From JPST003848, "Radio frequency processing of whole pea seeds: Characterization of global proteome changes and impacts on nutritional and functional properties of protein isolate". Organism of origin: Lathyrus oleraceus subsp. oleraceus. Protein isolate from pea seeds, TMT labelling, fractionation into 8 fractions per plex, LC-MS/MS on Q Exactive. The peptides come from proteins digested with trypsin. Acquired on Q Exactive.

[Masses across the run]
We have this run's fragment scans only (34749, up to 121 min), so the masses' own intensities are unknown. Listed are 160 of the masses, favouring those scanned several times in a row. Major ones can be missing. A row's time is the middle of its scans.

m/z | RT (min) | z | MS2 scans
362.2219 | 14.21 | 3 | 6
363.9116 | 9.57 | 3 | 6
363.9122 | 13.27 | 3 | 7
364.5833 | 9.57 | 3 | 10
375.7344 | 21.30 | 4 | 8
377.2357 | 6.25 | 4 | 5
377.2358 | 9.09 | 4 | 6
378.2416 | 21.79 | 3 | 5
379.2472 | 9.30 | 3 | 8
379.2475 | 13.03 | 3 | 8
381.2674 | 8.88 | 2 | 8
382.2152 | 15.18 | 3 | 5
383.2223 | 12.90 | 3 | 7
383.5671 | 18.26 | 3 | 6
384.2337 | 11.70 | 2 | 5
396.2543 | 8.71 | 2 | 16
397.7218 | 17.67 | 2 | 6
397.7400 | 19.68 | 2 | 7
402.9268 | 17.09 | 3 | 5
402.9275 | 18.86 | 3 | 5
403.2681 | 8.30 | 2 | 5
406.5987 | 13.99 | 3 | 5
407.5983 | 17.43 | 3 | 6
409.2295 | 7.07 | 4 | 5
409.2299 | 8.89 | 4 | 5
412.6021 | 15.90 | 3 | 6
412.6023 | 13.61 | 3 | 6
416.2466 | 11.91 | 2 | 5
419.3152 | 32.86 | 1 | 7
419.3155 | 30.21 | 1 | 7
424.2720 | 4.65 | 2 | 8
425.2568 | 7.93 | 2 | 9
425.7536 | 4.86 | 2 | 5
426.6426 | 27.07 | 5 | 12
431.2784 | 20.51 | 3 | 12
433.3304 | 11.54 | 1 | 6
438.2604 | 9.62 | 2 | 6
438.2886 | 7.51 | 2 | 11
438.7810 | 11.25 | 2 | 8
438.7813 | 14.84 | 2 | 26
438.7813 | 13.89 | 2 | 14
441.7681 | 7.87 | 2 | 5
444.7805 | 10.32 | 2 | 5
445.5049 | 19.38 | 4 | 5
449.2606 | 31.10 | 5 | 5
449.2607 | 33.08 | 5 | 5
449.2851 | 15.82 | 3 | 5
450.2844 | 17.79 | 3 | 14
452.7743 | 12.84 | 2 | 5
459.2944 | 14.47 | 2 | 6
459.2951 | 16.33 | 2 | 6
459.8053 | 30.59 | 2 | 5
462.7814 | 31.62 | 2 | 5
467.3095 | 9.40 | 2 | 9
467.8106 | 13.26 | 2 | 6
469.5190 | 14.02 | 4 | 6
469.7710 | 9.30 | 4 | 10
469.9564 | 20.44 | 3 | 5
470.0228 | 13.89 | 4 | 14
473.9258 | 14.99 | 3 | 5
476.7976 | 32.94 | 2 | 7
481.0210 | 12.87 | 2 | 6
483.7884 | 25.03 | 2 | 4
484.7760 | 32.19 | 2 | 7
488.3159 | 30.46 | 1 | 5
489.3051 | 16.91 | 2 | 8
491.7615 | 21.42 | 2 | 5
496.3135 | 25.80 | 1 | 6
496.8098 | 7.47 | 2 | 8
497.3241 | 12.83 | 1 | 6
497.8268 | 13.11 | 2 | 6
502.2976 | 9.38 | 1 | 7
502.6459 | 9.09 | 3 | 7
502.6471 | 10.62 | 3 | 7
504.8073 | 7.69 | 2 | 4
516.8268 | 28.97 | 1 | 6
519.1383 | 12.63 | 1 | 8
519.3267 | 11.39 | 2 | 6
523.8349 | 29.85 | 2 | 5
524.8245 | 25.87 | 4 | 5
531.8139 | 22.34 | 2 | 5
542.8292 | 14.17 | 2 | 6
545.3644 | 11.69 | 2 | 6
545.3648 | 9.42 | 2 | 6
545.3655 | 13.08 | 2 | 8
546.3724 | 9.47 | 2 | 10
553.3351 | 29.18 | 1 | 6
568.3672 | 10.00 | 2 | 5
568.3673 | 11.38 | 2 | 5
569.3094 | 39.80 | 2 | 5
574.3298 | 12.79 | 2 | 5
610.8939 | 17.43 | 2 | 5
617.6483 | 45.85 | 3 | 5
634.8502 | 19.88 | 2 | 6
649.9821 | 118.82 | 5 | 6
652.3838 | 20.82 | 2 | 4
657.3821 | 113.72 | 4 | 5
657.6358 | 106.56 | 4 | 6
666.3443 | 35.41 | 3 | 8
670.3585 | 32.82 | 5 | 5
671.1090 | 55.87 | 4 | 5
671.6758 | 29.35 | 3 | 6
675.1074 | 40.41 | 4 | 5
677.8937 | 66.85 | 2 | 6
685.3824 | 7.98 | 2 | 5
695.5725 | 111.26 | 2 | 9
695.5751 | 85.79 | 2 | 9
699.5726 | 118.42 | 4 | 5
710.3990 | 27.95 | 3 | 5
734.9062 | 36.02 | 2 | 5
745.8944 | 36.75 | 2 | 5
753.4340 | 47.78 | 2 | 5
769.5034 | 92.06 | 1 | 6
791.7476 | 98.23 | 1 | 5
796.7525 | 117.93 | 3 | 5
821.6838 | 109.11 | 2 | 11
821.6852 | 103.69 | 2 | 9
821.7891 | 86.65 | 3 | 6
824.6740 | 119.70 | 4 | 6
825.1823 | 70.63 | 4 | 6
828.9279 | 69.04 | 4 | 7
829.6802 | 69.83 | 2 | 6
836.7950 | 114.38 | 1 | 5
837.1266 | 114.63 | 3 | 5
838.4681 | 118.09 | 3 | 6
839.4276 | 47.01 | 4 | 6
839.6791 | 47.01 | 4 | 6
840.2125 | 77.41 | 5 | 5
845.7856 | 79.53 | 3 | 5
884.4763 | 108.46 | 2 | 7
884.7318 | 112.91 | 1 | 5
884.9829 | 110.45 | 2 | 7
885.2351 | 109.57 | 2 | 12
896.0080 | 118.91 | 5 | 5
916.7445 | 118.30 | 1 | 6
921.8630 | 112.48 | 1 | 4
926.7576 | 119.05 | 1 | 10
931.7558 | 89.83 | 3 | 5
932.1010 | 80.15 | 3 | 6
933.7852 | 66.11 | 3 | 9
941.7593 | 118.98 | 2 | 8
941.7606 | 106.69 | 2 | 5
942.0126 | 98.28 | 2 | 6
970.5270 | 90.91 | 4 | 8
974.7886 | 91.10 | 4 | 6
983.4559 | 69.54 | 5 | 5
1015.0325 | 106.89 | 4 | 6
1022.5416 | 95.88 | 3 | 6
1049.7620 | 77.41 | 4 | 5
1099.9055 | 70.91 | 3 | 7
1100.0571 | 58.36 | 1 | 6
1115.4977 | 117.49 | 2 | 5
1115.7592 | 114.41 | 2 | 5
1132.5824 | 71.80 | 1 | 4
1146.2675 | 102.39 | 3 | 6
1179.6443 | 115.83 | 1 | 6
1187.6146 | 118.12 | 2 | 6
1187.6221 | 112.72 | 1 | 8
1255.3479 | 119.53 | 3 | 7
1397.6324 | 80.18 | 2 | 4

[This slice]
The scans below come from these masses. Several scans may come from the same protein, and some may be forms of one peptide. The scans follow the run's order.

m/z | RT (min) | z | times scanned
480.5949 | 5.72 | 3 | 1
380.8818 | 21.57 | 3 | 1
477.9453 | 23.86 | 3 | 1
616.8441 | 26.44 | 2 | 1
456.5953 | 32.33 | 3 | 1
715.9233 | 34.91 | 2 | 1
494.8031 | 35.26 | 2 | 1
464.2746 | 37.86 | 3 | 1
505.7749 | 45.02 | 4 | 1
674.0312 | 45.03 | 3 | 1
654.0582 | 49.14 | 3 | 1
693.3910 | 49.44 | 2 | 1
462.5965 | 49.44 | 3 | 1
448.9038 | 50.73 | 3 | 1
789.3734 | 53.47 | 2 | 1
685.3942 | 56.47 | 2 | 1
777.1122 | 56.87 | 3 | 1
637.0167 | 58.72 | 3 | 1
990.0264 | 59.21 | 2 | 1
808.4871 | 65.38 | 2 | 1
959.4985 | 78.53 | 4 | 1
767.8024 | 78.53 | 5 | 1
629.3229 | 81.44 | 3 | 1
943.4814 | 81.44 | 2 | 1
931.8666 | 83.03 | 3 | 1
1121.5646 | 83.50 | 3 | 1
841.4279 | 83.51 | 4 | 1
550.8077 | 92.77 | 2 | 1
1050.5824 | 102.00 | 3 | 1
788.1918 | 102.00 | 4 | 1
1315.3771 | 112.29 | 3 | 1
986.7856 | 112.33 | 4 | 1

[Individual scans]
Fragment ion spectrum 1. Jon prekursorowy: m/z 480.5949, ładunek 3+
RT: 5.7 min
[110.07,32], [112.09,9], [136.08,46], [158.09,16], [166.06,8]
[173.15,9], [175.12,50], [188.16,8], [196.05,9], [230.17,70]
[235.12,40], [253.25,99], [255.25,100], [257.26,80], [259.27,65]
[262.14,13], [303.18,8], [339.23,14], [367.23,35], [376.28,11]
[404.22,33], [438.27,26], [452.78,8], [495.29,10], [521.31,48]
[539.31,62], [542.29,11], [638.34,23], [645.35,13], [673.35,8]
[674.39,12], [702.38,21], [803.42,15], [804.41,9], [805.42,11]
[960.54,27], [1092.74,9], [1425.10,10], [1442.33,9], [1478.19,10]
Annotated peaks:
110.07	imm H
112.09	imm R-NH3
136.08	imm Y
158.09	y1-NH3
175.12	y1
230.17	cleaved tag
262.14	y5-H2O++
303.18	y3
339.23	a1
367.23	b1
404.22	y4
438.27	b2
521.31	b3-H2O
539.31	b3
638.34	y6
674.39	a4
702.38	b4
Rank 1: (tmt)-HATYVPHTAGR at M+1
Confidence: 90%
Protein: Ribosomal protein S5 (KIW84_031092, A0A9D4XU33)

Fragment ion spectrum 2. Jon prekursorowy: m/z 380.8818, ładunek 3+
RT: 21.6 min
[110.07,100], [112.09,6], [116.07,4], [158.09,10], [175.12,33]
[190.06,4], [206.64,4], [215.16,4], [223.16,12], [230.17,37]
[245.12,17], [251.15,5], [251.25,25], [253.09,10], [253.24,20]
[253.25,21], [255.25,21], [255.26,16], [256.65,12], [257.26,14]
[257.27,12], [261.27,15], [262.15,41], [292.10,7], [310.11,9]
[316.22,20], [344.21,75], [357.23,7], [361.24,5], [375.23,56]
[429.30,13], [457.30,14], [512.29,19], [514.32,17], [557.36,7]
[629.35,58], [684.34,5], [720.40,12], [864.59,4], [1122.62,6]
Annotated peaks:
110.07	imm H
112.09	imm R-NH3
158.09	y1-NH3
175.12	y1
223.16	int(HI-CO)
230.17	cleaved tag
245.12	y2-NH3
251.15	int(HI)
253.09	int(DH)
256.65	y4++
262.15	y2
310.11	int(GDH)
316.22	a1
344.21	b1
357.23	y3-H2O
375.23	y3
429.30	a2
457.30	b2
512.29	y4
514.32	b3
629.35	b4
684.34	y6
Rank 1: (tmt)-NIGDHISR
Confidence: 99%
Protein: MPN domain-containing protein (KIW84_020152, A0A9D4Y6M4)

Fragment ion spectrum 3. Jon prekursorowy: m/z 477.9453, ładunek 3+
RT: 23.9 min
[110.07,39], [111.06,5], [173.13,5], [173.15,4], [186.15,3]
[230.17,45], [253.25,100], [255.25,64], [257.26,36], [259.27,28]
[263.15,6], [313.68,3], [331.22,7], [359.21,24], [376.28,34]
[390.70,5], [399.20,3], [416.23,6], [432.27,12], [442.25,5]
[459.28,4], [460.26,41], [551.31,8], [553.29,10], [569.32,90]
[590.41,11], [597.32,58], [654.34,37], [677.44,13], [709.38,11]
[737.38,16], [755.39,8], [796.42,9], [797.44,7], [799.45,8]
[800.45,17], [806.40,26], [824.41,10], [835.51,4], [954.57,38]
Annotated peaks:
110.07	imm H
230.17	cleaved tag
331.22	a1
359.21	b1
376.28	y1
432.27	a2
442.25	b2-H2O
460.26	b2
569.32	a3
590.41	y3
597.32	b3
654.34	b4
677.44	y4
737.38	b5-H2O
755.39	b5
824.41	b6-H2O
835.51	y6
Rank 1: (tmt)-ETHGTSITK(tmt)
Confidence: 99%
Protein: Annexin (KIW84_044884, A0A9D4XMD3)

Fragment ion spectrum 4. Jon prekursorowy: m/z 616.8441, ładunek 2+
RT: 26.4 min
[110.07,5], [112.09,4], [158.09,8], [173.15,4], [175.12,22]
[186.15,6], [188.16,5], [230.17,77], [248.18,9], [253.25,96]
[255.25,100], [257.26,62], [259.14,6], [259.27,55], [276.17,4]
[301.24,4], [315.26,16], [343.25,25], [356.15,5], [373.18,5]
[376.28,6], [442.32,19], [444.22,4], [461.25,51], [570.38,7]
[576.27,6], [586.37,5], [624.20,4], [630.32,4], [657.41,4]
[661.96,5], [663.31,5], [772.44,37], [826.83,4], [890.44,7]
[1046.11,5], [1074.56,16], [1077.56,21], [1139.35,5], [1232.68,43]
Annotated peaks:
112.09	imm R-NH3
158.09	y1-NH3
175.12	y1
230.17	cleaved tag
259.14	y2-NH3
276.17	y2
315.26	a1
343.25	b1
373.18	y3-NH3
442.32	b2
444.22	y4-NH3
461.25	y4
570.38	b3
576.27	y5
657.41	b4
663.31	y6
772.44	b5
890.44	y8
1232.68	prec
Rank 1: (tmt)-LVQSDANTR
Confidence: 99%
Protein: MPN domain-containing protein (KIW84_020152, A0A9D4Y6M4)

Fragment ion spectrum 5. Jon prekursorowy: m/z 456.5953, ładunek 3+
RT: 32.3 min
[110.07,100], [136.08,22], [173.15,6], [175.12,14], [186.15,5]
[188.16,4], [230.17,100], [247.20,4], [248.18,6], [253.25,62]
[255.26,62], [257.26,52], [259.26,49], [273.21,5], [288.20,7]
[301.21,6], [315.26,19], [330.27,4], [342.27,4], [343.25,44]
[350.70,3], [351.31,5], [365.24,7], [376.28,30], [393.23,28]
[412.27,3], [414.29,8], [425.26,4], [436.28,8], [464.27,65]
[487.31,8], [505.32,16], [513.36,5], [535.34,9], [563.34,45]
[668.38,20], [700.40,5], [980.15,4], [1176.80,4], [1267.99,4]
Annotated peaks:
110.07	imm H
136.08	imm Y
230.17	cleaved tag
350.70	b4++
365.24	a1
376.28	y1
393.23	b1
436.28	a2
464.27	b2
487.31	y2-H2O
505.32	y2
535.34	a3
563.34	b3
668.38	y3
700.40	b4
Rank 1: (tmt)-YAVHYEK(tmt)
Confidence: 99%
Protein: RRM domain-containing protein (KIW84_053548, A0A9D4WV85)

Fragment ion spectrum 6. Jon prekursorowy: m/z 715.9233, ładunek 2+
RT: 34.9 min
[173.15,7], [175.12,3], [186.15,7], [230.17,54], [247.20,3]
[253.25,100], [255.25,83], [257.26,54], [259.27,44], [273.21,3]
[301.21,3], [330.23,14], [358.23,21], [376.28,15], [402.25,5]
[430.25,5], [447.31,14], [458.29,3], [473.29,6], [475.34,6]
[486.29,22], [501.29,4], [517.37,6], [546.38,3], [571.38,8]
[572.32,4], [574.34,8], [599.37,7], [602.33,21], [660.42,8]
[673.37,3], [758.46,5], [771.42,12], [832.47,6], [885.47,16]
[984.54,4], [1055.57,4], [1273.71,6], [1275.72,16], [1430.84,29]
Annotated peaks:
230.17	cleaved tag
330.23	a1
358.23	b1
376.28	y1
447.31	y2
458.29	a2
486.29	b2
546.38	y3
571.38	a3
599.37	b3
660.42	y4
771.42	b5
832.47	y6
885.47	b6
984.54	b7
1055.57	b8
1430.84	prec
Rank 1: (tmt)-QQLGDNVAK(tmt)
Confidence: 99%
Protein: Histidine kinase/HSP90-like ATPase domain-containing protein (KIW84_022757, A0A9D4YFN9)

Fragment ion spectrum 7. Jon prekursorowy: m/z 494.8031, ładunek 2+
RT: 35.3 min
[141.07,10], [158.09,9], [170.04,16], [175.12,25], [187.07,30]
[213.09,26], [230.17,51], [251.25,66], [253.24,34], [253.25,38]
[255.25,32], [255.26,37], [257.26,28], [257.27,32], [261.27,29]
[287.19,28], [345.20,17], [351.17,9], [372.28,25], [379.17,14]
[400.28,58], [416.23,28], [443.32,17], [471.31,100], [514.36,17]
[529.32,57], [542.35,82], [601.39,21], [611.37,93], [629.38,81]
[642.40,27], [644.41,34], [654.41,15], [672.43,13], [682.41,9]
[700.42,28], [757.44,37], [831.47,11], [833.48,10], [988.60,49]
Annotated peaks:
158.09	y1-NH3
175.12	y1
230.17	cleaved tag
287.19	y5++
345.20	b1
416.23	b2
529.32	b3
642.40	b4
644.41	y6
988.60	prec
Rank 1: (tmt)-DALIATR
Confidence: 99%
Protein: Proteasome subunit alpha type-6 (KIW84_060180, A0A9D4W288)

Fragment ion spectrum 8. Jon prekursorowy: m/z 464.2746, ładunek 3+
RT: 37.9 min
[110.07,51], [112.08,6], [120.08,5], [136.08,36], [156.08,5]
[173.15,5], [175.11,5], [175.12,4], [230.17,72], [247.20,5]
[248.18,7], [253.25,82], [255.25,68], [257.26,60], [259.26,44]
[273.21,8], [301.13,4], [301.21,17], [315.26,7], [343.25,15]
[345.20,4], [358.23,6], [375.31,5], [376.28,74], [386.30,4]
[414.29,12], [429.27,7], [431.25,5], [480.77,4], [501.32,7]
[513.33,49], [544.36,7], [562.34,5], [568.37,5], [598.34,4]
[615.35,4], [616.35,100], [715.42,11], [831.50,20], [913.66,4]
Annotated peaks:
110.07	imm H
136.08	imm Y
230.17	cleaved tag
273.21	a1
301.13	int(YH)
301.21	b1
376.28	y1
386.30	a2
414.29	b2
501.32	b3
513.33	y2
598.34	b4-H2O
616.35	b4
715.42	b5
Rank 1: (tmt)-AISDVYHK(tmt)
Confidence: 99%
Protein: Annexin (KIW84_044884, A0A9D4XMD3)

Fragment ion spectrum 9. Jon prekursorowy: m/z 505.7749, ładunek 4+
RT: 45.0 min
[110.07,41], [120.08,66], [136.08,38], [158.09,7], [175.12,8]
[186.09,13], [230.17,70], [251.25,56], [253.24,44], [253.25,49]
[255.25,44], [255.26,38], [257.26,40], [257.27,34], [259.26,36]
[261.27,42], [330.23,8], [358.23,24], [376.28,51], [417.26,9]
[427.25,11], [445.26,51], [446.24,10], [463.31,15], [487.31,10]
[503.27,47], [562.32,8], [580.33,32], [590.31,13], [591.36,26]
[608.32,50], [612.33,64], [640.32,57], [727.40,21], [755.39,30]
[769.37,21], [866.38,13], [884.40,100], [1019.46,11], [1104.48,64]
Annotated peaks:
110.07	imm H
136.08	imm Y
230.17	cleaved tag
376.28	y1
446.24	b2
503.27	b3
591.36	y3
612.33	a4
640.32	b4
769.37	b5
866.38	b6-H2O
884.40	b6
1104.48	b8
Rank 1: (tmt)-SEGHEDYGLLVSQK(tmt)
Confidence: 99%
Protein: Calnexin homolog (KIW84_071049, A0A9D4ZT44)

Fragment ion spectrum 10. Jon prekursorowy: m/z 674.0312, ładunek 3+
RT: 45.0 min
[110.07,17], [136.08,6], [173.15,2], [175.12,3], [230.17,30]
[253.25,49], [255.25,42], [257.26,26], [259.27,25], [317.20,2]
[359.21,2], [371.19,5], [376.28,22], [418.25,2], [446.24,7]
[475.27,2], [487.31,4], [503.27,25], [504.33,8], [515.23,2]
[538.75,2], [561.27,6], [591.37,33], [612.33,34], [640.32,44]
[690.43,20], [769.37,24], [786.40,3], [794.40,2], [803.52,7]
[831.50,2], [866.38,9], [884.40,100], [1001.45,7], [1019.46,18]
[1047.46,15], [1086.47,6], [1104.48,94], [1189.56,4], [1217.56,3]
Same neutral mass as scan 9, at another charge and at about the same time. Shared peaks include that scan's b2, b3, b4, b5, b6, b8, y1 and y3.
Annotated peaks:
110.07	imm H
136.08	imm Y
230.17	cleaved tag
317.20	b1
376.28	y1
418.25	a2
446.24	b2
475.27	a3
503.27	b3
504.33	y2
515.23	b7-H2O++
591.37	y3
612.33	a4
640.32	b4
690.43	y4
769.37	b5
803.52	y5
866.38	b6-H2O
884.40	b6
1019.46	a7
1047.46	b7
1086.47	b8-H2O
1104.48	b8
1189.56	a9
1217.56	b9
Rank 1: (tmt)-SEGHEDYGLLVSQK(tmt)
Confidence: 99%
Protein: Calnexin homolog (KIW84_071049, A0A9D4ZT44)

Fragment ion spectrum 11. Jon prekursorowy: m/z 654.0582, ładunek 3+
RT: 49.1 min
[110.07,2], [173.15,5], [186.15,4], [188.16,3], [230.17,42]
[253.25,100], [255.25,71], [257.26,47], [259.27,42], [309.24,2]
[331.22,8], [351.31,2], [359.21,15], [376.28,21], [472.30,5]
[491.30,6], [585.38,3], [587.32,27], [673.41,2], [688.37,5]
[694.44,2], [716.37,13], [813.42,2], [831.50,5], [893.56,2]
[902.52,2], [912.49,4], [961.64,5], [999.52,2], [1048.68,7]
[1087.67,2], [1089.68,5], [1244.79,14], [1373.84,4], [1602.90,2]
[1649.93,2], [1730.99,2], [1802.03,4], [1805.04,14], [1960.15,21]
Annotated peaks:
230.17	cleaved tag
331.22	a1
359.21	b1
376.28	y1
472.30	b2
491.30	y2
587.32	b3
673.41	int(SLK(tmt)D)
688.37	a4
716.37	b4
813.42	b5
912.49	b6
961.64	y4
999.52	b7
1048.68	y5
1244.79	y7
1373.84	y8
1960.15	prec
Rank 1: (tmt)-ELDEPVSLK(tmt)DK(tmt)
Confidence: 99%
Protein: Calnexin homolog (KIW84_071049, A0A9D4ZT44)

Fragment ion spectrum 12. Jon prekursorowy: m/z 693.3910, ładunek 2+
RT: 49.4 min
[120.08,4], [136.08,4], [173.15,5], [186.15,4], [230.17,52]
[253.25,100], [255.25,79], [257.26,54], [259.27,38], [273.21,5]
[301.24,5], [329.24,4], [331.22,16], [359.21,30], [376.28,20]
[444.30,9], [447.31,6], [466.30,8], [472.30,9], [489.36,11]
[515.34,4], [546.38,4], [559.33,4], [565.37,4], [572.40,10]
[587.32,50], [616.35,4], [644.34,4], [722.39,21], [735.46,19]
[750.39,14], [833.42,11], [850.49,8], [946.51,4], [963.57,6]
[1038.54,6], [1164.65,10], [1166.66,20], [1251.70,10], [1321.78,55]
Annotated peaks:
136.08	imm Y
230.17	cleaved tag
331.22	a1
359.21	b1
376.28	y1
444.30	a2
472.30	b2
489.36	y2
559.33	a3
572.40	y3-CH4SO
587.32	b3
722.39	a4
735.46	y4-CH4SO
750.39	b4
833.42	b5-CH4SO
850.49	y5-CH4SO
946.51	b6-CH4SO
963.57	y6-CH4SO
Rank 1: (tmt)-EIDYM(ox)LK(tmt)
Confidence: 99%
Protein: Ribulose bisphosphate carboxylase small subunit (KIW84_040443, A0A9D4X7I8)

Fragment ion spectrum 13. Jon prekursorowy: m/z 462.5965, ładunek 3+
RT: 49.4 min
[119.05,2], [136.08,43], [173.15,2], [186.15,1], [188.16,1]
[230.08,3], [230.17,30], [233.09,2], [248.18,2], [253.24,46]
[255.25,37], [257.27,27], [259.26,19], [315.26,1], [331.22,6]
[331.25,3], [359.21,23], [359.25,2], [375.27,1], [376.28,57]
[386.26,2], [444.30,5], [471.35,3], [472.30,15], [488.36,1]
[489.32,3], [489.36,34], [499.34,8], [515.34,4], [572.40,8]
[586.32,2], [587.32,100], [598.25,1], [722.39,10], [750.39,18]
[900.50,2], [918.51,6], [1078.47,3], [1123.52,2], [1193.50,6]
Same neutral mass as scan 12, in a different charge state and at about the same time. The peaks in common include scan 12's b1, b2, b3, b4, y1 and y2.
Annotated peaks:
136.08	imm Y
230.17	cleaved tag
331.22	a1
359.21	b1
359.25	y1-NH3
376.28	y1
444.30	a2
471.35	y2-H2O
472.30	b2
489.36	y2
572.40	y3-CH4SO
587.32	b3
722.39	a4
750.39	b4
Rank 1: (tmt)-EIDYM(ox)LK(tmt)
Confidence: 99%
Protein: Ribulose bisphosphate carboxylase small subunit (KIW84_040443, A0A9D4X7I8)

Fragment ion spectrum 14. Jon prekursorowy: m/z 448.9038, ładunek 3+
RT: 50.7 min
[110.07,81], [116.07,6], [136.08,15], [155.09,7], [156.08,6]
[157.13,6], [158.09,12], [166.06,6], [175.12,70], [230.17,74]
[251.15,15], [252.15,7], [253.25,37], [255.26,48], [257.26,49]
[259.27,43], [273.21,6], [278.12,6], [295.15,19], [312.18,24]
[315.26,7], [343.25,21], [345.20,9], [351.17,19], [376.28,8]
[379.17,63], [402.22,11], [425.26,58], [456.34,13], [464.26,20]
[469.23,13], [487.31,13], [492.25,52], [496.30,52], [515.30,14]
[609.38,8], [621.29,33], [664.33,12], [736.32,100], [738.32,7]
Annotated peaks:
110.07	imm H
158.09	y1-NH3
175.12	y1
230.17	cleaved tag
251.15	int(LH)
295.15	y2-NH3
312.18	y2
351.17	a1
379.17	b1
425.26	y3
464.26	a2
492.25	b2
496.30	y4
609.38	y5
621.29	b3
736.32	b4
Rank 1: [+229.1629]-C[+45.9877]IEDLALHR
Confidence: 90%
Protein: Gamma-interferon-inducible lysosomal thiol reductase (KIW84_054389, A0A9D4WSX6)

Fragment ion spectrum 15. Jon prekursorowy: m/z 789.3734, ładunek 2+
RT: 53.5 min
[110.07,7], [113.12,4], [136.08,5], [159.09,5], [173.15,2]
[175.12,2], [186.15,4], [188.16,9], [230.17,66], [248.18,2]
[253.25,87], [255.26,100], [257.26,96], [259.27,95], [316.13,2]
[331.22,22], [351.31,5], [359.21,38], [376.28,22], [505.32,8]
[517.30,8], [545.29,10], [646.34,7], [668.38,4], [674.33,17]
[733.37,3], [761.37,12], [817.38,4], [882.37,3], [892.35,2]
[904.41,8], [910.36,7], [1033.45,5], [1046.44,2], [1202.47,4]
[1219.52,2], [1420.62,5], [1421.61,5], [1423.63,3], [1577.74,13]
Annotated peaks:
136.08	imm Y
159.09	imm W
230.17	cleaved tag
331.22	a1
359.21	b1
376.28	y1
505.32	y2
517.30	a2
545.29	b2
646.34	a3
668.38	y3
674.33	b3
733.37	a4
761.37	b4
817.38	y4
882.37	a5
892.35	b5-H2O
904.41	y5
910.36	b5
1033.45	y6
1202.47	b7
1219.52	y7
1577.74	prec
Rank 1: [+229.1629]-EWESC[+45.9877]YEK[+229.1629]
Confidence: 90%
Protein: Gamma-interferon-inducible lysosomal thiol reductase (KIW84_054389, A0A9D4WSX6)

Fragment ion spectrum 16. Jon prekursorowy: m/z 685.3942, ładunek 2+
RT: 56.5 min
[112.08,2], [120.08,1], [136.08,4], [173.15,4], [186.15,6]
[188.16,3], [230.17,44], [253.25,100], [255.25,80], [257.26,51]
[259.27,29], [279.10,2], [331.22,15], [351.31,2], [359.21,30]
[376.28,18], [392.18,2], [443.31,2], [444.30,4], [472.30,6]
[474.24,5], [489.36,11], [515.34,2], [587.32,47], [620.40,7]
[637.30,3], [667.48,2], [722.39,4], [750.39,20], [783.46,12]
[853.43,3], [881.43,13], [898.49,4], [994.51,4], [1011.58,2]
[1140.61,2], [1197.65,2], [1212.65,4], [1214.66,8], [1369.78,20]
Against scan 12, this peptide measures about 15.99 Da lighter. Shared peaks include that scan's b1, b2, b3, b4, y1 and y2.
Annotated peaks:
136.08	imm Y
230.17	cleaved tag
331.22	a1
359.21	b1
376.28	y1
392.18	int(IDY)
444.30	a2
472.30	b2
489.36	y2
587.32	b3
620.40	y3
722.39	a4
750.39	b4
783.46	y4
853.43	a5
881.43	b5
898.49	y5
994.51	b6
1011.58	y6
1369.78	prec
Rank 1: (tmt)-EIDYMLK(tmt)
Confidence: 99%
Protein: Ribulose bisphosphate carboxylase small subunit (KIW84_040443, A0A9D4X7I8)

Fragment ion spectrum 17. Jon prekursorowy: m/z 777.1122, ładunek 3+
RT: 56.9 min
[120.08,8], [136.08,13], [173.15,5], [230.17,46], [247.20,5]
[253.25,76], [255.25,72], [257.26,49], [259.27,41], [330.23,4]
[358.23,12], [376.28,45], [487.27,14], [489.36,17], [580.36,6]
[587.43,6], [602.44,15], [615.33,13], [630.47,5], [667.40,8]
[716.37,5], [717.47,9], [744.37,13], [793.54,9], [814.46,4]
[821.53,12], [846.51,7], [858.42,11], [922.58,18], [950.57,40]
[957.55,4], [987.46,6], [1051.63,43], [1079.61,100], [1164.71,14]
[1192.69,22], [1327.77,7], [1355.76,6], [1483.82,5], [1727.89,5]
Annotated peaks:
136.08	imm Y
230.17	cleaved tag
376.28	y1
489.36	y2
587.43	b1
602.44	y3
630.47	a2
717.47	y4
793.54	a3
821.53	b3
846.51	y5
922.58	a4
950.57	b4
957.55	y6-NH3
1051.63	a5
1079.61	b5
1164.71	a6
1192.69	b6
1327.77	a7
1355.76	b7
1483.82	b8
1727.89	b10
Rank 1: (tmt)-K(tmt)AYEEIYQEDLIK(tmt)
Confidence: 99%
Protein: Annexin (KIW84_044884, A0A9D4XMD3)

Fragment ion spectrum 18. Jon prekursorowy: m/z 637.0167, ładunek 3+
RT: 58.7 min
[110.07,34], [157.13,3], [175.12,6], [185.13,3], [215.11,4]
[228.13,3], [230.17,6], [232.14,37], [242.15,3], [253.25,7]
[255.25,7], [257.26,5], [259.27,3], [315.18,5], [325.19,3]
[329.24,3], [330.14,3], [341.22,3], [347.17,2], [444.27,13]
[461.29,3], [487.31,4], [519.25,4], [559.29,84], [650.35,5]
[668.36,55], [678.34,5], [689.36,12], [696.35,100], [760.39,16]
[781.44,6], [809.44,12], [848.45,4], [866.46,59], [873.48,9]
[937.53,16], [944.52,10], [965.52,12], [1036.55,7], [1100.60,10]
Annotated peaks:
110.07	imm H
157.13	int(AI-CO)
175.12	y1
185.13	int(AI)
215.11	y2-NH3
228.13	int(GVA)
230.17	cleaved tag
232.14	y2
242.15	int(IAG)
329.24	b1
330.14	y3-NH3
341.22	int(IGVA)
347.17	y3
444.27	b2
519.25	y5
559.29	b3
668.36	a4
678.34	b4-H2O
689.36	y7
696.35	b4
760.39	y8
781.44	a5
809.44	b5
848.45	b6-H2O
866.46	b6
873.48	y9
937.53	a7
944.52	y10
965.52	b7
1036.55	b8
1100.60	y12
Rank 1: (tmt)-VDDHIGVAIAGLTADGR
Confidence: 99%
Protein: Proteasome subunit alpha type-6 (KIW84_060180, A0A9D4W288)

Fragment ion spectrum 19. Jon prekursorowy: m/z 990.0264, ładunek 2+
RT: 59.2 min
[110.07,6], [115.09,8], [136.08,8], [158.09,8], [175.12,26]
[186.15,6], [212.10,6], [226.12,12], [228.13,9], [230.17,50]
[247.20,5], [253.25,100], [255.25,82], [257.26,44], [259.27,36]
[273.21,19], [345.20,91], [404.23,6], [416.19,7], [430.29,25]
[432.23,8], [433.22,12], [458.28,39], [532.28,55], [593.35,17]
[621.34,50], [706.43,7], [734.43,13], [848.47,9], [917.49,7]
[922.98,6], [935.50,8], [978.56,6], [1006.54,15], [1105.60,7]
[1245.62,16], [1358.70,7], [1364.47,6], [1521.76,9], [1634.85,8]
Annotated peaks:
136.08	imm Y
158.09	y1-NH3
175.12	y1
228.13	int(IN)
230.17	cleaved tag
345.20	b1
416.19	y4-NH3
430.29	a2
433.22	y4
458.28	b2
532.28	y5
593.35	a3
621.34	b3
706.43	a4
734.43	b4
848.47	b5
917.49	b6-H2O
935.50	b6
1006.54	b7
1105.60	b8
1245.62	y12
1358.70	y13
1521.76	y14
1634.85	y15
Rank 1: (tmt)-DLYINSAVQVDVSGNR
Confidence: 99%
Protein: 40S ribosomal protein S7 (KIW84_011020, A0A9D4YMG3)

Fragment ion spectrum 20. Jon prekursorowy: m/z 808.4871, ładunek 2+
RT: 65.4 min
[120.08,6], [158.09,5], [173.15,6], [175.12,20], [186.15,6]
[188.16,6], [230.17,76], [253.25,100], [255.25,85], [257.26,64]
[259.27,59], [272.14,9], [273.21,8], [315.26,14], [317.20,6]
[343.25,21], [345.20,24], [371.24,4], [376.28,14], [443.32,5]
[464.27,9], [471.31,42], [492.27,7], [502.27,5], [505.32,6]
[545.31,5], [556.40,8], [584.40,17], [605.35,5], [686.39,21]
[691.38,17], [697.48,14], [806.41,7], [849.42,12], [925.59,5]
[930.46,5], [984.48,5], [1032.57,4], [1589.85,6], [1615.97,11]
Annotated peaks:
230.17	cleaved tag
315.26	a1
343.25	b1
376.28	y1
443.32	a2
471.31	b2
505.32	y2
556.40	a3
584.40	b3
691.38	y4
697.48	b4
806.41	y5
925.59	b6
1032.57	y7
1615.97	prec
Rank 1: (tmt)-LQILIDGEEK(tmt)
Confidence: 99%
Protein: Calnexin homolog (KIW84_071049, A0A9D4ZT44)

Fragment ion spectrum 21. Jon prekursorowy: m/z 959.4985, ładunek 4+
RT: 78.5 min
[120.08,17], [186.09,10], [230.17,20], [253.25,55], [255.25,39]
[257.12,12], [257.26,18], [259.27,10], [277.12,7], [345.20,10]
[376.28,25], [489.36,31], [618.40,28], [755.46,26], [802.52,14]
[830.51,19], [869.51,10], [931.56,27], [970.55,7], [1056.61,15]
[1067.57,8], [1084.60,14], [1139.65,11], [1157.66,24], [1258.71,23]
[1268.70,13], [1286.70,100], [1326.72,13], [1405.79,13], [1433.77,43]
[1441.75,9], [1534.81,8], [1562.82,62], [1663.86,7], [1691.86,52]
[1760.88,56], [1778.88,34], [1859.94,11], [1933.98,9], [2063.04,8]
Annotated peaks:
120.08	imm F
186.09	int(GQ)
230.17	cleaved tag
257.12	int(GQA)
277.12	int(EF)
345.20	b1
376.28	y1
489.36	y2
618.40	y3
755.46	y4
802.52	a4
830.51	b4
869.51	y5
970.55	y6
1056.61	b6
1067.57	y7-NH3
1084.60	y7
1139.65	b7-H2O
1157.66	b7
1258.71	a8
1286.70	b8
1326.72	y9
1433.77	b9
1441.75	y10
1534.81	a10
1562.82	b10
1663.86	a11
1691.86	b11
1760.88	b12-H2O
1778.88	b12
1859.94	b13-H2O
2063.04	b15
Rank 1: (tmt)-DK(tmt)GAEPTEFEESVGQALFDLENTNHELK(tmt)
Confidence: 98%
Protein: 40S ribosomal protein S7 (KIW84_011020, A0A9D4YMG3)

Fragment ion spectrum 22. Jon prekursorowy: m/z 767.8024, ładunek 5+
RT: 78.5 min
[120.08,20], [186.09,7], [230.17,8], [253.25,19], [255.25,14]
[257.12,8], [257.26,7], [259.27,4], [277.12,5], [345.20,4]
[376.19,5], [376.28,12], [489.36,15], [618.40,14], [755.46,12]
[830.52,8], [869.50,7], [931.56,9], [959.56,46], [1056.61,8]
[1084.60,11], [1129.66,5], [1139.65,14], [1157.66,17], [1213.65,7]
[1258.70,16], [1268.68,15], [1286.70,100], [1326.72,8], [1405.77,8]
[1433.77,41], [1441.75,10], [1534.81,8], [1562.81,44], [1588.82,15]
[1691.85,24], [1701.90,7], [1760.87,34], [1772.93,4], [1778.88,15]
Same neutral mass as scan 21, at another charge and at about the same time. Recurring here: scan 21's y1, y2, y3, y4, y5, y7, y9 and y10.
Annotated peaks:
120.08	imm F
186.09	int(GQ)
230.17	cleaved tag
257.12	int(GQA)
277.12	int(EF)
345.20	b1
376.19	int(LFD)
376.28	y1
489.36	y2
618.40	y3
755.46	y4
830.52	b4
869.50	y5
931.56	a5
959.56	b5
1056.61	b6
1084.60	y7
1129.66	a7
1139.65	b7-H2O
1157.66	b7
1213.65	y8
1258.70	a8
1286.70	b8
1326.72	y9
1405.77	a9
1433.77	b9
1441.75	y10
1534.81	a10
1562.81	b10
1588.82	y11
1691.85	b11
1701.90	y12
1760.87	b12-H2O
1772.93	y13
1778.88	b12
Rank 1: (tmt)-DK(tmt)GAEPTEFEESVGQALFDLENTNHELK(tmt)
Confidence: 99%
Protein: 40S ribosomal protein S7 (KIW84_011020, A0A9D4YMG3)

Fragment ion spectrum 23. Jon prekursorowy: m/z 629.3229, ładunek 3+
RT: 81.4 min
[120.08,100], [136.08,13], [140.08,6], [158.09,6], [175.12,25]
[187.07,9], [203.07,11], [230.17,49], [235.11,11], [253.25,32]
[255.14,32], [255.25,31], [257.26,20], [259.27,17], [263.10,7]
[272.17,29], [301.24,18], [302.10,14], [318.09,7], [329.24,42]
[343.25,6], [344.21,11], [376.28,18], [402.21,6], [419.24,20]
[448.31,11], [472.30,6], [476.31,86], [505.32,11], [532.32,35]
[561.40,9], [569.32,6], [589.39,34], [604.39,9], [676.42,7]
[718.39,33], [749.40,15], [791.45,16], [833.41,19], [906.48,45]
Annotated peaks:
120.08	imm F
158.09	y1-NH3
175.12	y1
187.07	int(GE)
203.07	int(SD)
230.17	cleaved tag
235.11	int(DF-CO)
255.14	y2-NH3
263.10	int(DF)
272.17	y2
301.24	a1
302.10	int(DGE)
318.09	int(SDD)
329.24	b1
402.21	y3-NH3
419.24	y3
448.31	a2
476.31	b2
532.32	y4
561.40	a3
589.39	b3
676.42	b4
718.39	y6
791.45	b5
833.41	y7
906.48	b6
Rank 1: (tmt)-VFISDDFDGELFPR
Confidence: 99%
Protein: Histidine kinase/HSP90-like ATPase domain-containing protein (KIW84_022757, A0A9D4YFN9)

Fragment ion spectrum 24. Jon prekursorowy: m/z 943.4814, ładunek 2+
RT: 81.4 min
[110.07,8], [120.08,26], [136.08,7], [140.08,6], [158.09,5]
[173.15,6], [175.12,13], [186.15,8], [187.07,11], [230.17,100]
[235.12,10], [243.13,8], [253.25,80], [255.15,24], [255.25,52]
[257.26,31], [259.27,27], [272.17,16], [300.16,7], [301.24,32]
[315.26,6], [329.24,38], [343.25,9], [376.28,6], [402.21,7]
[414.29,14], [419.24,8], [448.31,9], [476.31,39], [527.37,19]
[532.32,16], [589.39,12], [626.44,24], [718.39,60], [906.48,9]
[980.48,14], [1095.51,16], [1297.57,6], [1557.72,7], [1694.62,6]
Same neutral mass as scan 23, at another charge and at about the same time. Shared peaks include scan 23's b2, b3, b6, y1, y2, y3, y4 and y6.
Annotated peaks:
120.08	imm F
158.09	y1-NH3
175.12	y1
187.07	int(GE)
230.17	cleaved tag
243.13	int(EL)
255.15	y2-NH3
272.17	y2
300.16	int(GEL)
301.24	a1
329.24	b1
402.21	y3-NH3
419.24	y3
448.31	a2
476.31	b2
532.32	y4
589.39	b3
718.39	y6
906.48	b6
980.48	y8
1095.51	y9
1297.57	y11
1557.72	y13
Rank 1: (tmt)-VFISDDFDGELFPR
Confidence: 99%
Protein: Histidine kinase/HSP90-like ATPase domain-containing protein (KIW84_022757, A0A9D4YFN9)

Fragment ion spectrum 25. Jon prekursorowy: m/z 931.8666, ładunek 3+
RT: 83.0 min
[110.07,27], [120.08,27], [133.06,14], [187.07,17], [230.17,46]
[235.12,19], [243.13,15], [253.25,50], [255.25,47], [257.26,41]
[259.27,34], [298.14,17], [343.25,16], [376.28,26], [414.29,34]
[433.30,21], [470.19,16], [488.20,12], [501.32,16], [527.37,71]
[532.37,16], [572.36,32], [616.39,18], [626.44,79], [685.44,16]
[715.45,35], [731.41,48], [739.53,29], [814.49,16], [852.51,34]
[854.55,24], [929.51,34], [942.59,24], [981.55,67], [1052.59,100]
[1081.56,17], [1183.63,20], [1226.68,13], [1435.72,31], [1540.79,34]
Annotated peaks:
110.07	imm H
230.17	cleaved tag
298.14	int(PAE)
376.28	y1
433.30	y2
532.37	y3
616.39	b4
715.45	b5
852.51	b6
942.59	y7
981.55	b7
1052.59	b8
1183.63	b9
1540.79	b12
Rank 1: (tmt)-TLTAVHEAMLEDVVLPAEIVGK(tmt)
Confidence: 98%
Protein: 40S ribosomal protein S7 (KIW84_011020, A0A9D4YMG3)

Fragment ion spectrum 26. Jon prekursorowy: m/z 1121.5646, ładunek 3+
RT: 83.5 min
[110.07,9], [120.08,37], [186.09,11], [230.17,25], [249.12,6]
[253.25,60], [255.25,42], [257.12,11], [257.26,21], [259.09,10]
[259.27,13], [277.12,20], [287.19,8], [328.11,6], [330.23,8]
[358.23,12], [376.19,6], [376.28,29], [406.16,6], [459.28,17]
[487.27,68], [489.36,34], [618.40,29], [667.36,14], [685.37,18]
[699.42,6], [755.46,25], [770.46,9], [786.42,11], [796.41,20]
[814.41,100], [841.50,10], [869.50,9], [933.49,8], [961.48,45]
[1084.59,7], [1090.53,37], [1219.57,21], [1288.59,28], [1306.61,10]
Relative to scan 21, this peptide measures about 472.29 Da lighter. The peaks in common include that scan's y1, y2, y3, y4, y5 and y7. Moved by the same mass: that scan's b4 to 358.23 (b2 here), b7 to 685.37 (b5 here), b8 to 814.41 (b6 here), b9 to 961.48 (b7 here), b10 to 1090.53 (b8 here).
Annotated peaks:
110.07	imm H
120.08	imm F
186.09	int(GQ)
230.17	cleaved tag
249.12	int(EF-CO)
257.12	int(GQA)
259.09	int(EE)
277.12	int(EF)
287.19	b1
330.23	a2
358.23	b2
376.19	int(LFD)
376.28	y1
406.16	int(EFE)
459.28	a3
487.27	b3
489.36	y2
618.40	y3
667.36	b5-H2O
685.37	b5
755.46	y4
786.42	a6
796.41	b6-H2O
814.41	b6
869.50	y5
933.49	a7
961.48	b7
1084.59	y7
1090.53	b8
1219.57	b9
1288.59	b10-H2O
1306.61	b10
Rank 1: (tmt)-GAEPTEFEESVGQALFDLENTNHELK(tmt)
Confidence: 99%
Protein: 40S ribosomal protein S7 (KIW84_011020, A0A9D4YMG3)

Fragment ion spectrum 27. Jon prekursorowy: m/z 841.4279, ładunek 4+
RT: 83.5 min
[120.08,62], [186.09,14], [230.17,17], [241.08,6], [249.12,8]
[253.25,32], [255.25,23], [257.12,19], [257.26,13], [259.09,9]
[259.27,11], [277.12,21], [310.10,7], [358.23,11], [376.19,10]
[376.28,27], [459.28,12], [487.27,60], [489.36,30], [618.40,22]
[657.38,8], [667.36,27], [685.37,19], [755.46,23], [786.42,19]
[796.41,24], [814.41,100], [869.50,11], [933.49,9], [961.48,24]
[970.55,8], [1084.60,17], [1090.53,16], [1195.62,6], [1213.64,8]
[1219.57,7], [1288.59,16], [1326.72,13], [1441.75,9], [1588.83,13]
The same neutral mass as scan 26, at another charge and at about the same time. Shared peaks include that scan's b8, b9, y1, y2, y3, y4, y5 and y7.
Annotated peaks:
120.08	imm F
186.09	int(GQ)
230.17	cleaved tag
241.08	int(EE-H2O)
249.12	int(EF-CO)
257.12	int(GQA)
259.09	int(EE)
277.12	int(EF)
358.23	b2
376.19	int(LFD)
376.28	y1
459.28	a3
487.27	b3
489.36	y2
618.40	y3
657.38	a5
667.36	b5-H2O
685.37	b5
755.46	y4
786.42	a6
796.41	b6-H2O
814.41	b6
869.50	y5
933.49	a7
961.48	b7
970.55	y6
1084.60	y7
1090.53	b8
1195.62	y8-H2O
1213.64	y8
1219.57	b9
1288.59	b10-H2O
1326.72	y9
1441.75	y10
1588.83	y11
Rank 1: (tmt)-GAEPTEFEESVGQALFDLENTNHELK(tmt)
Confidence: 99%
Protein: 40S ribosomal protein S7 (KIW84_011020, A0A9D4YMG3)

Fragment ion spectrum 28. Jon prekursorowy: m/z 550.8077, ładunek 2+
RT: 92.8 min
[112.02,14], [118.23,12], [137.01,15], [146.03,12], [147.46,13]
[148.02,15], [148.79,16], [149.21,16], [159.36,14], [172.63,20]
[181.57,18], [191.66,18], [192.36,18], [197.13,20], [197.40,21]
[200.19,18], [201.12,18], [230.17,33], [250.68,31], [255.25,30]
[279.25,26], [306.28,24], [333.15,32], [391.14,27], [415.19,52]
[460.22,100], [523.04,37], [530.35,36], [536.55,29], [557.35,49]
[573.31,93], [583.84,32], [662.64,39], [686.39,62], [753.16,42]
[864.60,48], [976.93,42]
Annotated peaks: nothing assigned
Rank 1: unidentified

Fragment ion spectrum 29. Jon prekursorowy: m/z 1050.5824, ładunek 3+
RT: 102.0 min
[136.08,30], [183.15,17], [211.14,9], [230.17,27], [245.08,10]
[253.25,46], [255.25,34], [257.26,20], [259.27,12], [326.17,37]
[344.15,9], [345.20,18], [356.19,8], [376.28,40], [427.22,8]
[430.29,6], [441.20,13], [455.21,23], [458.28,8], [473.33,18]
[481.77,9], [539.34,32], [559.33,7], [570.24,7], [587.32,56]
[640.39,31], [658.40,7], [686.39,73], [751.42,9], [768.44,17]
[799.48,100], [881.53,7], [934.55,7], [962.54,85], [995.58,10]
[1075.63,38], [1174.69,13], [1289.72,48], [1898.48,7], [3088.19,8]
Annotated peaks:
136.08	imm Y
183.15	int(PI-CO)
211.14	int(PI)
230.17	cleaved tag
245.08	int(DE)
326.17	int(DPI)
344.15	int(DEV)
345.20	b1
356.19	int(IQN)
376.28	y1
430.29	a2
441.20	int(DPID)
455.21	int(PIDE)
458.28	b2
539.34	y2
559.33	a3
587.32	b3
640.39	y3
658.40	a4
686.39	b4
751.42	y4-NH3
768.44	y4
799.48	b5
881.53	y5
934.55	a6
962.54	b6
995.58	y6
1075.63	b7
1174.69	b8
1289.72	b9
Rank 1: (tmt)-DIEVLYLVDPIDEVAIQNLQTYK(tmt)
Confidence: 99%
Protein: Histidine kinase/HSP90-like ATPase domain-containing protein (KIW84_022757, A0A9D4YFN9)

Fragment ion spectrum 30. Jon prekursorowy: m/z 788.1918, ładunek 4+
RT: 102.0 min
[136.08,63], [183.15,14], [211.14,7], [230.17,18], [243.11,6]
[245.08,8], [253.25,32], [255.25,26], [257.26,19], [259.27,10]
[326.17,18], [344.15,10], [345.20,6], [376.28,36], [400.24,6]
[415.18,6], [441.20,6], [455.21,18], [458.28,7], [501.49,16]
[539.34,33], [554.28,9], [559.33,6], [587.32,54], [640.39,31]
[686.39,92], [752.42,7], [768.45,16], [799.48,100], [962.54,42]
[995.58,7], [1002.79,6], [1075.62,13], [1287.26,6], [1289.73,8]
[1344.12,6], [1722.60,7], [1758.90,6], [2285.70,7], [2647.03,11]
The same neutral mass as scan 29, at another charge and at about the same time. Recurring here: that scan's b6, b7, b9, y1, y2, y3, y4 and y6.
Annotated peaks:
136.08	imm Y
183.15	int(PI-CO)
211.14	int(PI)
230.17	cleaved tag
243.11	int(QN)
245.08	int(DE)
326.17	int(DPI)
344.15	int(DEV)
345.20	b1
376.28	y1
415.18	int(DEVA)
441.20	int(DPID)
455.21	int(PIDE)
458.28	b2
539.34	y2
554.28	int(PIDEV)
559.33	a3
587.32	b3
640.39	y3
686.39	b4
768.45	y4
799.48	b5
962.54	b6
995.58	y6
1075.62	b7
1289.73	b9
Rank 1: (tmt)-DIEVLYLVDPIDEVAIQNLQTYK(tmt)
Confidence: 99%
Protein: Histidine kinase/HSP90-like ATPase domain-containing protein (KIW84_022757, A0A9D4YFN9)

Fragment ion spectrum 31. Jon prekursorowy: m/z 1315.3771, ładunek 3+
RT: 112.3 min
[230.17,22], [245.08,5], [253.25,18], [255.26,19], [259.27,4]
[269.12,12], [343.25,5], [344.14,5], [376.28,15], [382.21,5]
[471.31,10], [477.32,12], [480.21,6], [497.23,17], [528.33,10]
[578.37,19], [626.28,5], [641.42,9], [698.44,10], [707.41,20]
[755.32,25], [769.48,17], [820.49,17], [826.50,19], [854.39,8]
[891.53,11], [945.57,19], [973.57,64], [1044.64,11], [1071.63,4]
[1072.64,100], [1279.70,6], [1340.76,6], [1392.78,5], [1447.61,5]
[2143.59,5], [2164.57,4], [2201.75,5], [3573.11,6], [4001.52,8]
Annotated peaks:
230.17	cleaved tag
245.08	int(DE)
269.12	int(PGN)
343.25	b1
344.14	int(VDE)
376.28	y1
382.21	int(PGNL)
471.31	b2
477.32	y2
497.23	int(PGNLD)
528.33	b3
578.37	y3
626.28	int(PGNLDE)
641.42	b4
698.44	b5
707.41	y4
769.48	b6
820.49	y5
826.50	b7
891.53	y6
945.57	a8
973.57	b8
1044.64	a9
1072.64	b9
1279.70	y10
1340.76	b12
1392.78	y11
Rank 1: (tmt)-IQGIGAGFVPGNLDEEVVDEVIAISSDVAIETTK(tmt)
Confidence: 99%
Protein: Cysteine synthase (KIW84_073094, A0A9D4VMZ2)

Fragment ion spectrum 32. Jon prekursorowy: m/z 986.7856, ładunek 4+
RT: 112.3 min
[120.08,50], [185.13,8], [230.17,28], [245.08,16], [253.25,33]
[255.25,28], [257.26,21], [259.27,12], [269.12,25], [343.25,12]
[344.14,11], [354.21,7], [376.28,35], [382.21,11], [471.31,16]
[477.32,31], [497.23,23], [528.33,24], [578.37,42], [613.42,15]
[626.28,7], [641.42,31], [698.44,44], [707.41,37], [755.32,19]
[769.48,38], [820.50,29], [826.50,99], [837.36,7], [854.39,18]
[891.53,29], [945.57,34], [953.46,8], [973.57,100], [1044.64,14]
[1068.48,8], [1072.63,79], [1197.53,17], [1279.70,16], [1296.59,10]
The same neutral mass as scan 31, in a different charge state and at about the same time. Shared peaks include that scan's b9, y1, y2, y3, y4, y5, y6 and y10.
Annotated peaks:
120.08	imm F
185.13	int(IA)
230.17	cleaved tag
245.08	int(DE)
269.12	int(PGN)
343.25	b1
344.14	int(VDE)
354.21	y4++
376.28	y1
382.21	int(PGNL)
471.31	b2
477.32	y2
497.23	int(PGNLD)
528.33	b3
578.37	y3
613.42	a4
626.28	int(PGNLDE)
641.42	b4
698.44	b5
707.41	y4
769.48	b6
820.50	y5
826.50	b7
891.53	y6
945.57	a8
973.57	b8
1044.64	a9
1072.63	b9
1279.70	y10
Rank 1: (tmt)-IQGIGAGFVPGNLDEEVVDEVIAISSDVAIETTK(tmt)
Confidence: 90%
Protein: Cysteine synthase (KIW84_073094, A0A9D4VMZ2)

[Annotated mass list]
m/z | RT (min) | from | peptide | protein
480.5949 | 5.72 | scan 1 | (tmt)-HATYVPHTAGR at M+1 | Ribosomal protein S5 (A0A9D4XU33)
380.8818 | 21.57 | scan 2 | (tmt)-NIGDHISR | MPN domain-containing protein (A0A9D4Y6M4)
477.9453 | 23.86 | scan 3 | (tmt)-ETHGTSITK(tmt) | Annexin (A0A9D4XMD3)
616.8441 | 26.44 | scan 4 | (tmt)-LVQSDANTR | MPN domain-containing protein (A0A9D4Y6M4)
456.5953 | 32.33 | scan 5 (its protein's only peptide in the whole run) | (tmt)-YAVHYEK(tmt) | RRM domain-containing protein (A0A9D4WV85) (rests on one peptide)
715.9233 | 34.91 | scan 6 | (tmt)-QQLGDNVAK(tmt) | Histidine kinase/HSP90-like ATPase domain-containing protein (A0A9D4YFN9)
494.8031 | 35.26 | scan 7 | (tmt)-DALIATR | Proteasome subunit alpha type-6 (A0A9D4W288)
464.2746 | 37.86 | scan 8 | (tmt)-AISDVYHK(tmt) | Annexin (A0A9D4XMD3)
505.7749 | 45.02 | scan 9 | (tmt)-SEGHEDYGLLVSQK(tmt) | Calnexin homolog (A0A9D4ZT44)
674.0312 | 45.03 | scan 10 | (tmt)-SEGHEDYGLLVSQK(tmt) | Calnexin homolog (A0A9D4ZT44)
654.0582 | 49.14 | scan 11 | (tmt)-ELDEPVSLK(tmt)DK(tmt) | Calnexin homolog (A0A9D4ZT44)
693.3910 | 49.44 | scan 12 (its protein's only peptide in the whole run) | (tmt)-EIDYM(ox)LK(tmt) | Ribulose bisphosphate carboxylase small subunit (A0A9D4X7I8) (rests on one peptide)
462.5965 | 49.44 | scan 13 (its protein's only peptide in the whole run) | (tmt)-EIDYM(ox)LK(tmt) | Ribulose bisphosphate carboxylase small subunit (A0A9D4X7I8) (rests on one peptide)
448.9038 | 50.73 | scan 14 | [+229.1629]-C[+45.9877]IEDLALHR | Gamma-interferon-inducible lysosomal thiol reductase (A0A9D4WSX6)
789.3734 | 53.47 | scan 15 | [+229.1629]-EWESC[+45.9877]YEK[+229.1629] | Gamma-interferon-inducible lysosomal thiol reductase (A0A9D4WSX6)
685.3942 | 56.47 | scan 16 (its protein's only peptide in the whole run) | (tmt)-EIDYMLK(tmt) | Ribulose bisphosphate carboxylase small subunit (A0A9D4X7I8) (rests on one peptide)
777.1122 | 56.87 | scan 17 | (tmt)-K(tmt)AYEEIYQEDLIK(tmt) | Annexin (A0A9D4XMD3)
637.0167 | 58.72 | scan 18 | (tmt)-VDDHIGVAIAGLTADGR | Proteasome subunit alpha type-6 (A0A9D4W288)
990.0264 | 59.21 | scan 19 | (tmt)-DLYINSAVQVDVSGNR | 40S ribosomal protein S7 (A0A9D4YMG3)
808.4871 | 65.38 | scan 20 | (tmt)-LQILIDGEEK(tmt) | Calnexin homolog (A0A9D4ZT44)
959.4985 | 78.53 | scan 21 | (tmt)-DK(tmt)GAEPTEFEESVGQALFDLENTNHELK(tmt) | 40S ribosomal protein S7 (A0A9D4YMG3)
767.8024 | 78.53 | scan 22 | (tmt)-DK(tmt)GAEPTEFEESVGQALFDLENTNHELK(tmt) | 40S ribosomal protein S7 (A0A9D4YMG3)
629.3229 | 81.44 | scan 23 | (tmt)-VFISDDFDGELFPR | Histidine kinase/HSP90-like ATPase domain-containing protein (A0A9D4YFN9)
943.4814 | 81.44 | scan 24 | (tmt)-VFISDDFDGELFPR | Histidine kinase/HSP90-like ATPase domain-containing protein (A0A9D4YFN9)
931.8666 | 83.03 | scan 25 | (tmt)-TLTAVHEAMLEDVVLPAEIVGK(tmt) | 40S ribosomal protein S7 (A0A9D4YMG3)
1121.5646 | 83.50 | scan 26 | (tmt)-GAEPTEFEESVGQALFDLENTNHELK(tmt) | 40S ribosomal protein S7 (A0A9D4YMG3)
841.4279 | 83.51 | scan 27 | (tmt)-GAEPTEFEESVGQALFDLENTNHELK(tmt) | 40S ribosomal protein S7 (A0A9D4YMG3)
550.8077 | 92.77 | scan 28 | unassigned | -
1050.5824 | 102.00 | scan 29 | (tmt)-DIEVLYLVDPIDEVAIQNLQTYK(tmt) | Histidine kinase/HSP90-like ATPase domain-containing protein (A0A9D4YFN9)
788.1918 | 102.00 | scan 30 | (tmt)-DIEVLYLVDPIDEVAIQNLQTYK(tmt) | Histidine kinase/HSP90-like ATPase domain-containing protein (A0A9D4YFN9)
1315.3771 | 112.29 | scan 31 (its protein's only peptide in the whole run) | (tmt)-IQGIGAGFVPGNLDEEVVDEVIAISSDVAIETTK(tmt) | Cysteine synthase (A0A9D4VMZ2) (rests on one peptide)
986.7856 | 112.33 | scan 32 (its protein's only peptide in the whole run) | (tmt)-IQGIGAGFVPGNLDEEVVDEVIAISSDVAIETTK(tmt) | Cysteine synthase (A0A9D4VMZ2) (rests on one peptide)

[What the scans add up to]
- Scans 2 and 4: 2 peptides of MPN domain-containing protein (KIW84_020152, A0A9D4Y6M4). These scans cover residues 103-110 and 151-159 of its 204 residues.
- Scans 3, 8 and 17: 3 peptides of Annexin (KIW84_044884, A0A9D4XMD3). These scans cover residues 50-62, 208-216 and 276-283 of its 313 residues.
- Scans 6, 23, 24, 29 and 30: 3 peptides of Histidine kinase/HSP90-like ATPase domain-containing protein (KIW84_022757, A0A9D4YFN9). These scans cover residues 419-432, 569-591 and 629-637 of its 795 residues.
- Scans 7 and 18: 2 peptides of Proteasome subunit alpha type-6 (KIW84_060180, A0A9D4W288). These scans cover residues 96-112 and 220-226 of its 315 residues.
- Scans 9, 10, 11 and 20: 3 peptides of Calnexin homolog (KIW84_071049, A0A9D4ZT44). These scans cover residues 66-79, 88-98 and 199-208 of its 539 residues.
- Scans 14 and 15: 2 peptides of Gamma-interferon-inducible lysosomal thiol reductase (KIW84_054389, A0A9D4WSX6). These scans cover residues 116-124 and 128-135 of its 257 residues.
- Scans 19, 21, 22, 25, 26 and 27: 4 peptides of 40S ribosomal protein S7 (KIW84_011020, A0A9D4YMG3). These scans cover residues 31-58, 63-78 and 138-159 of its 211 residues.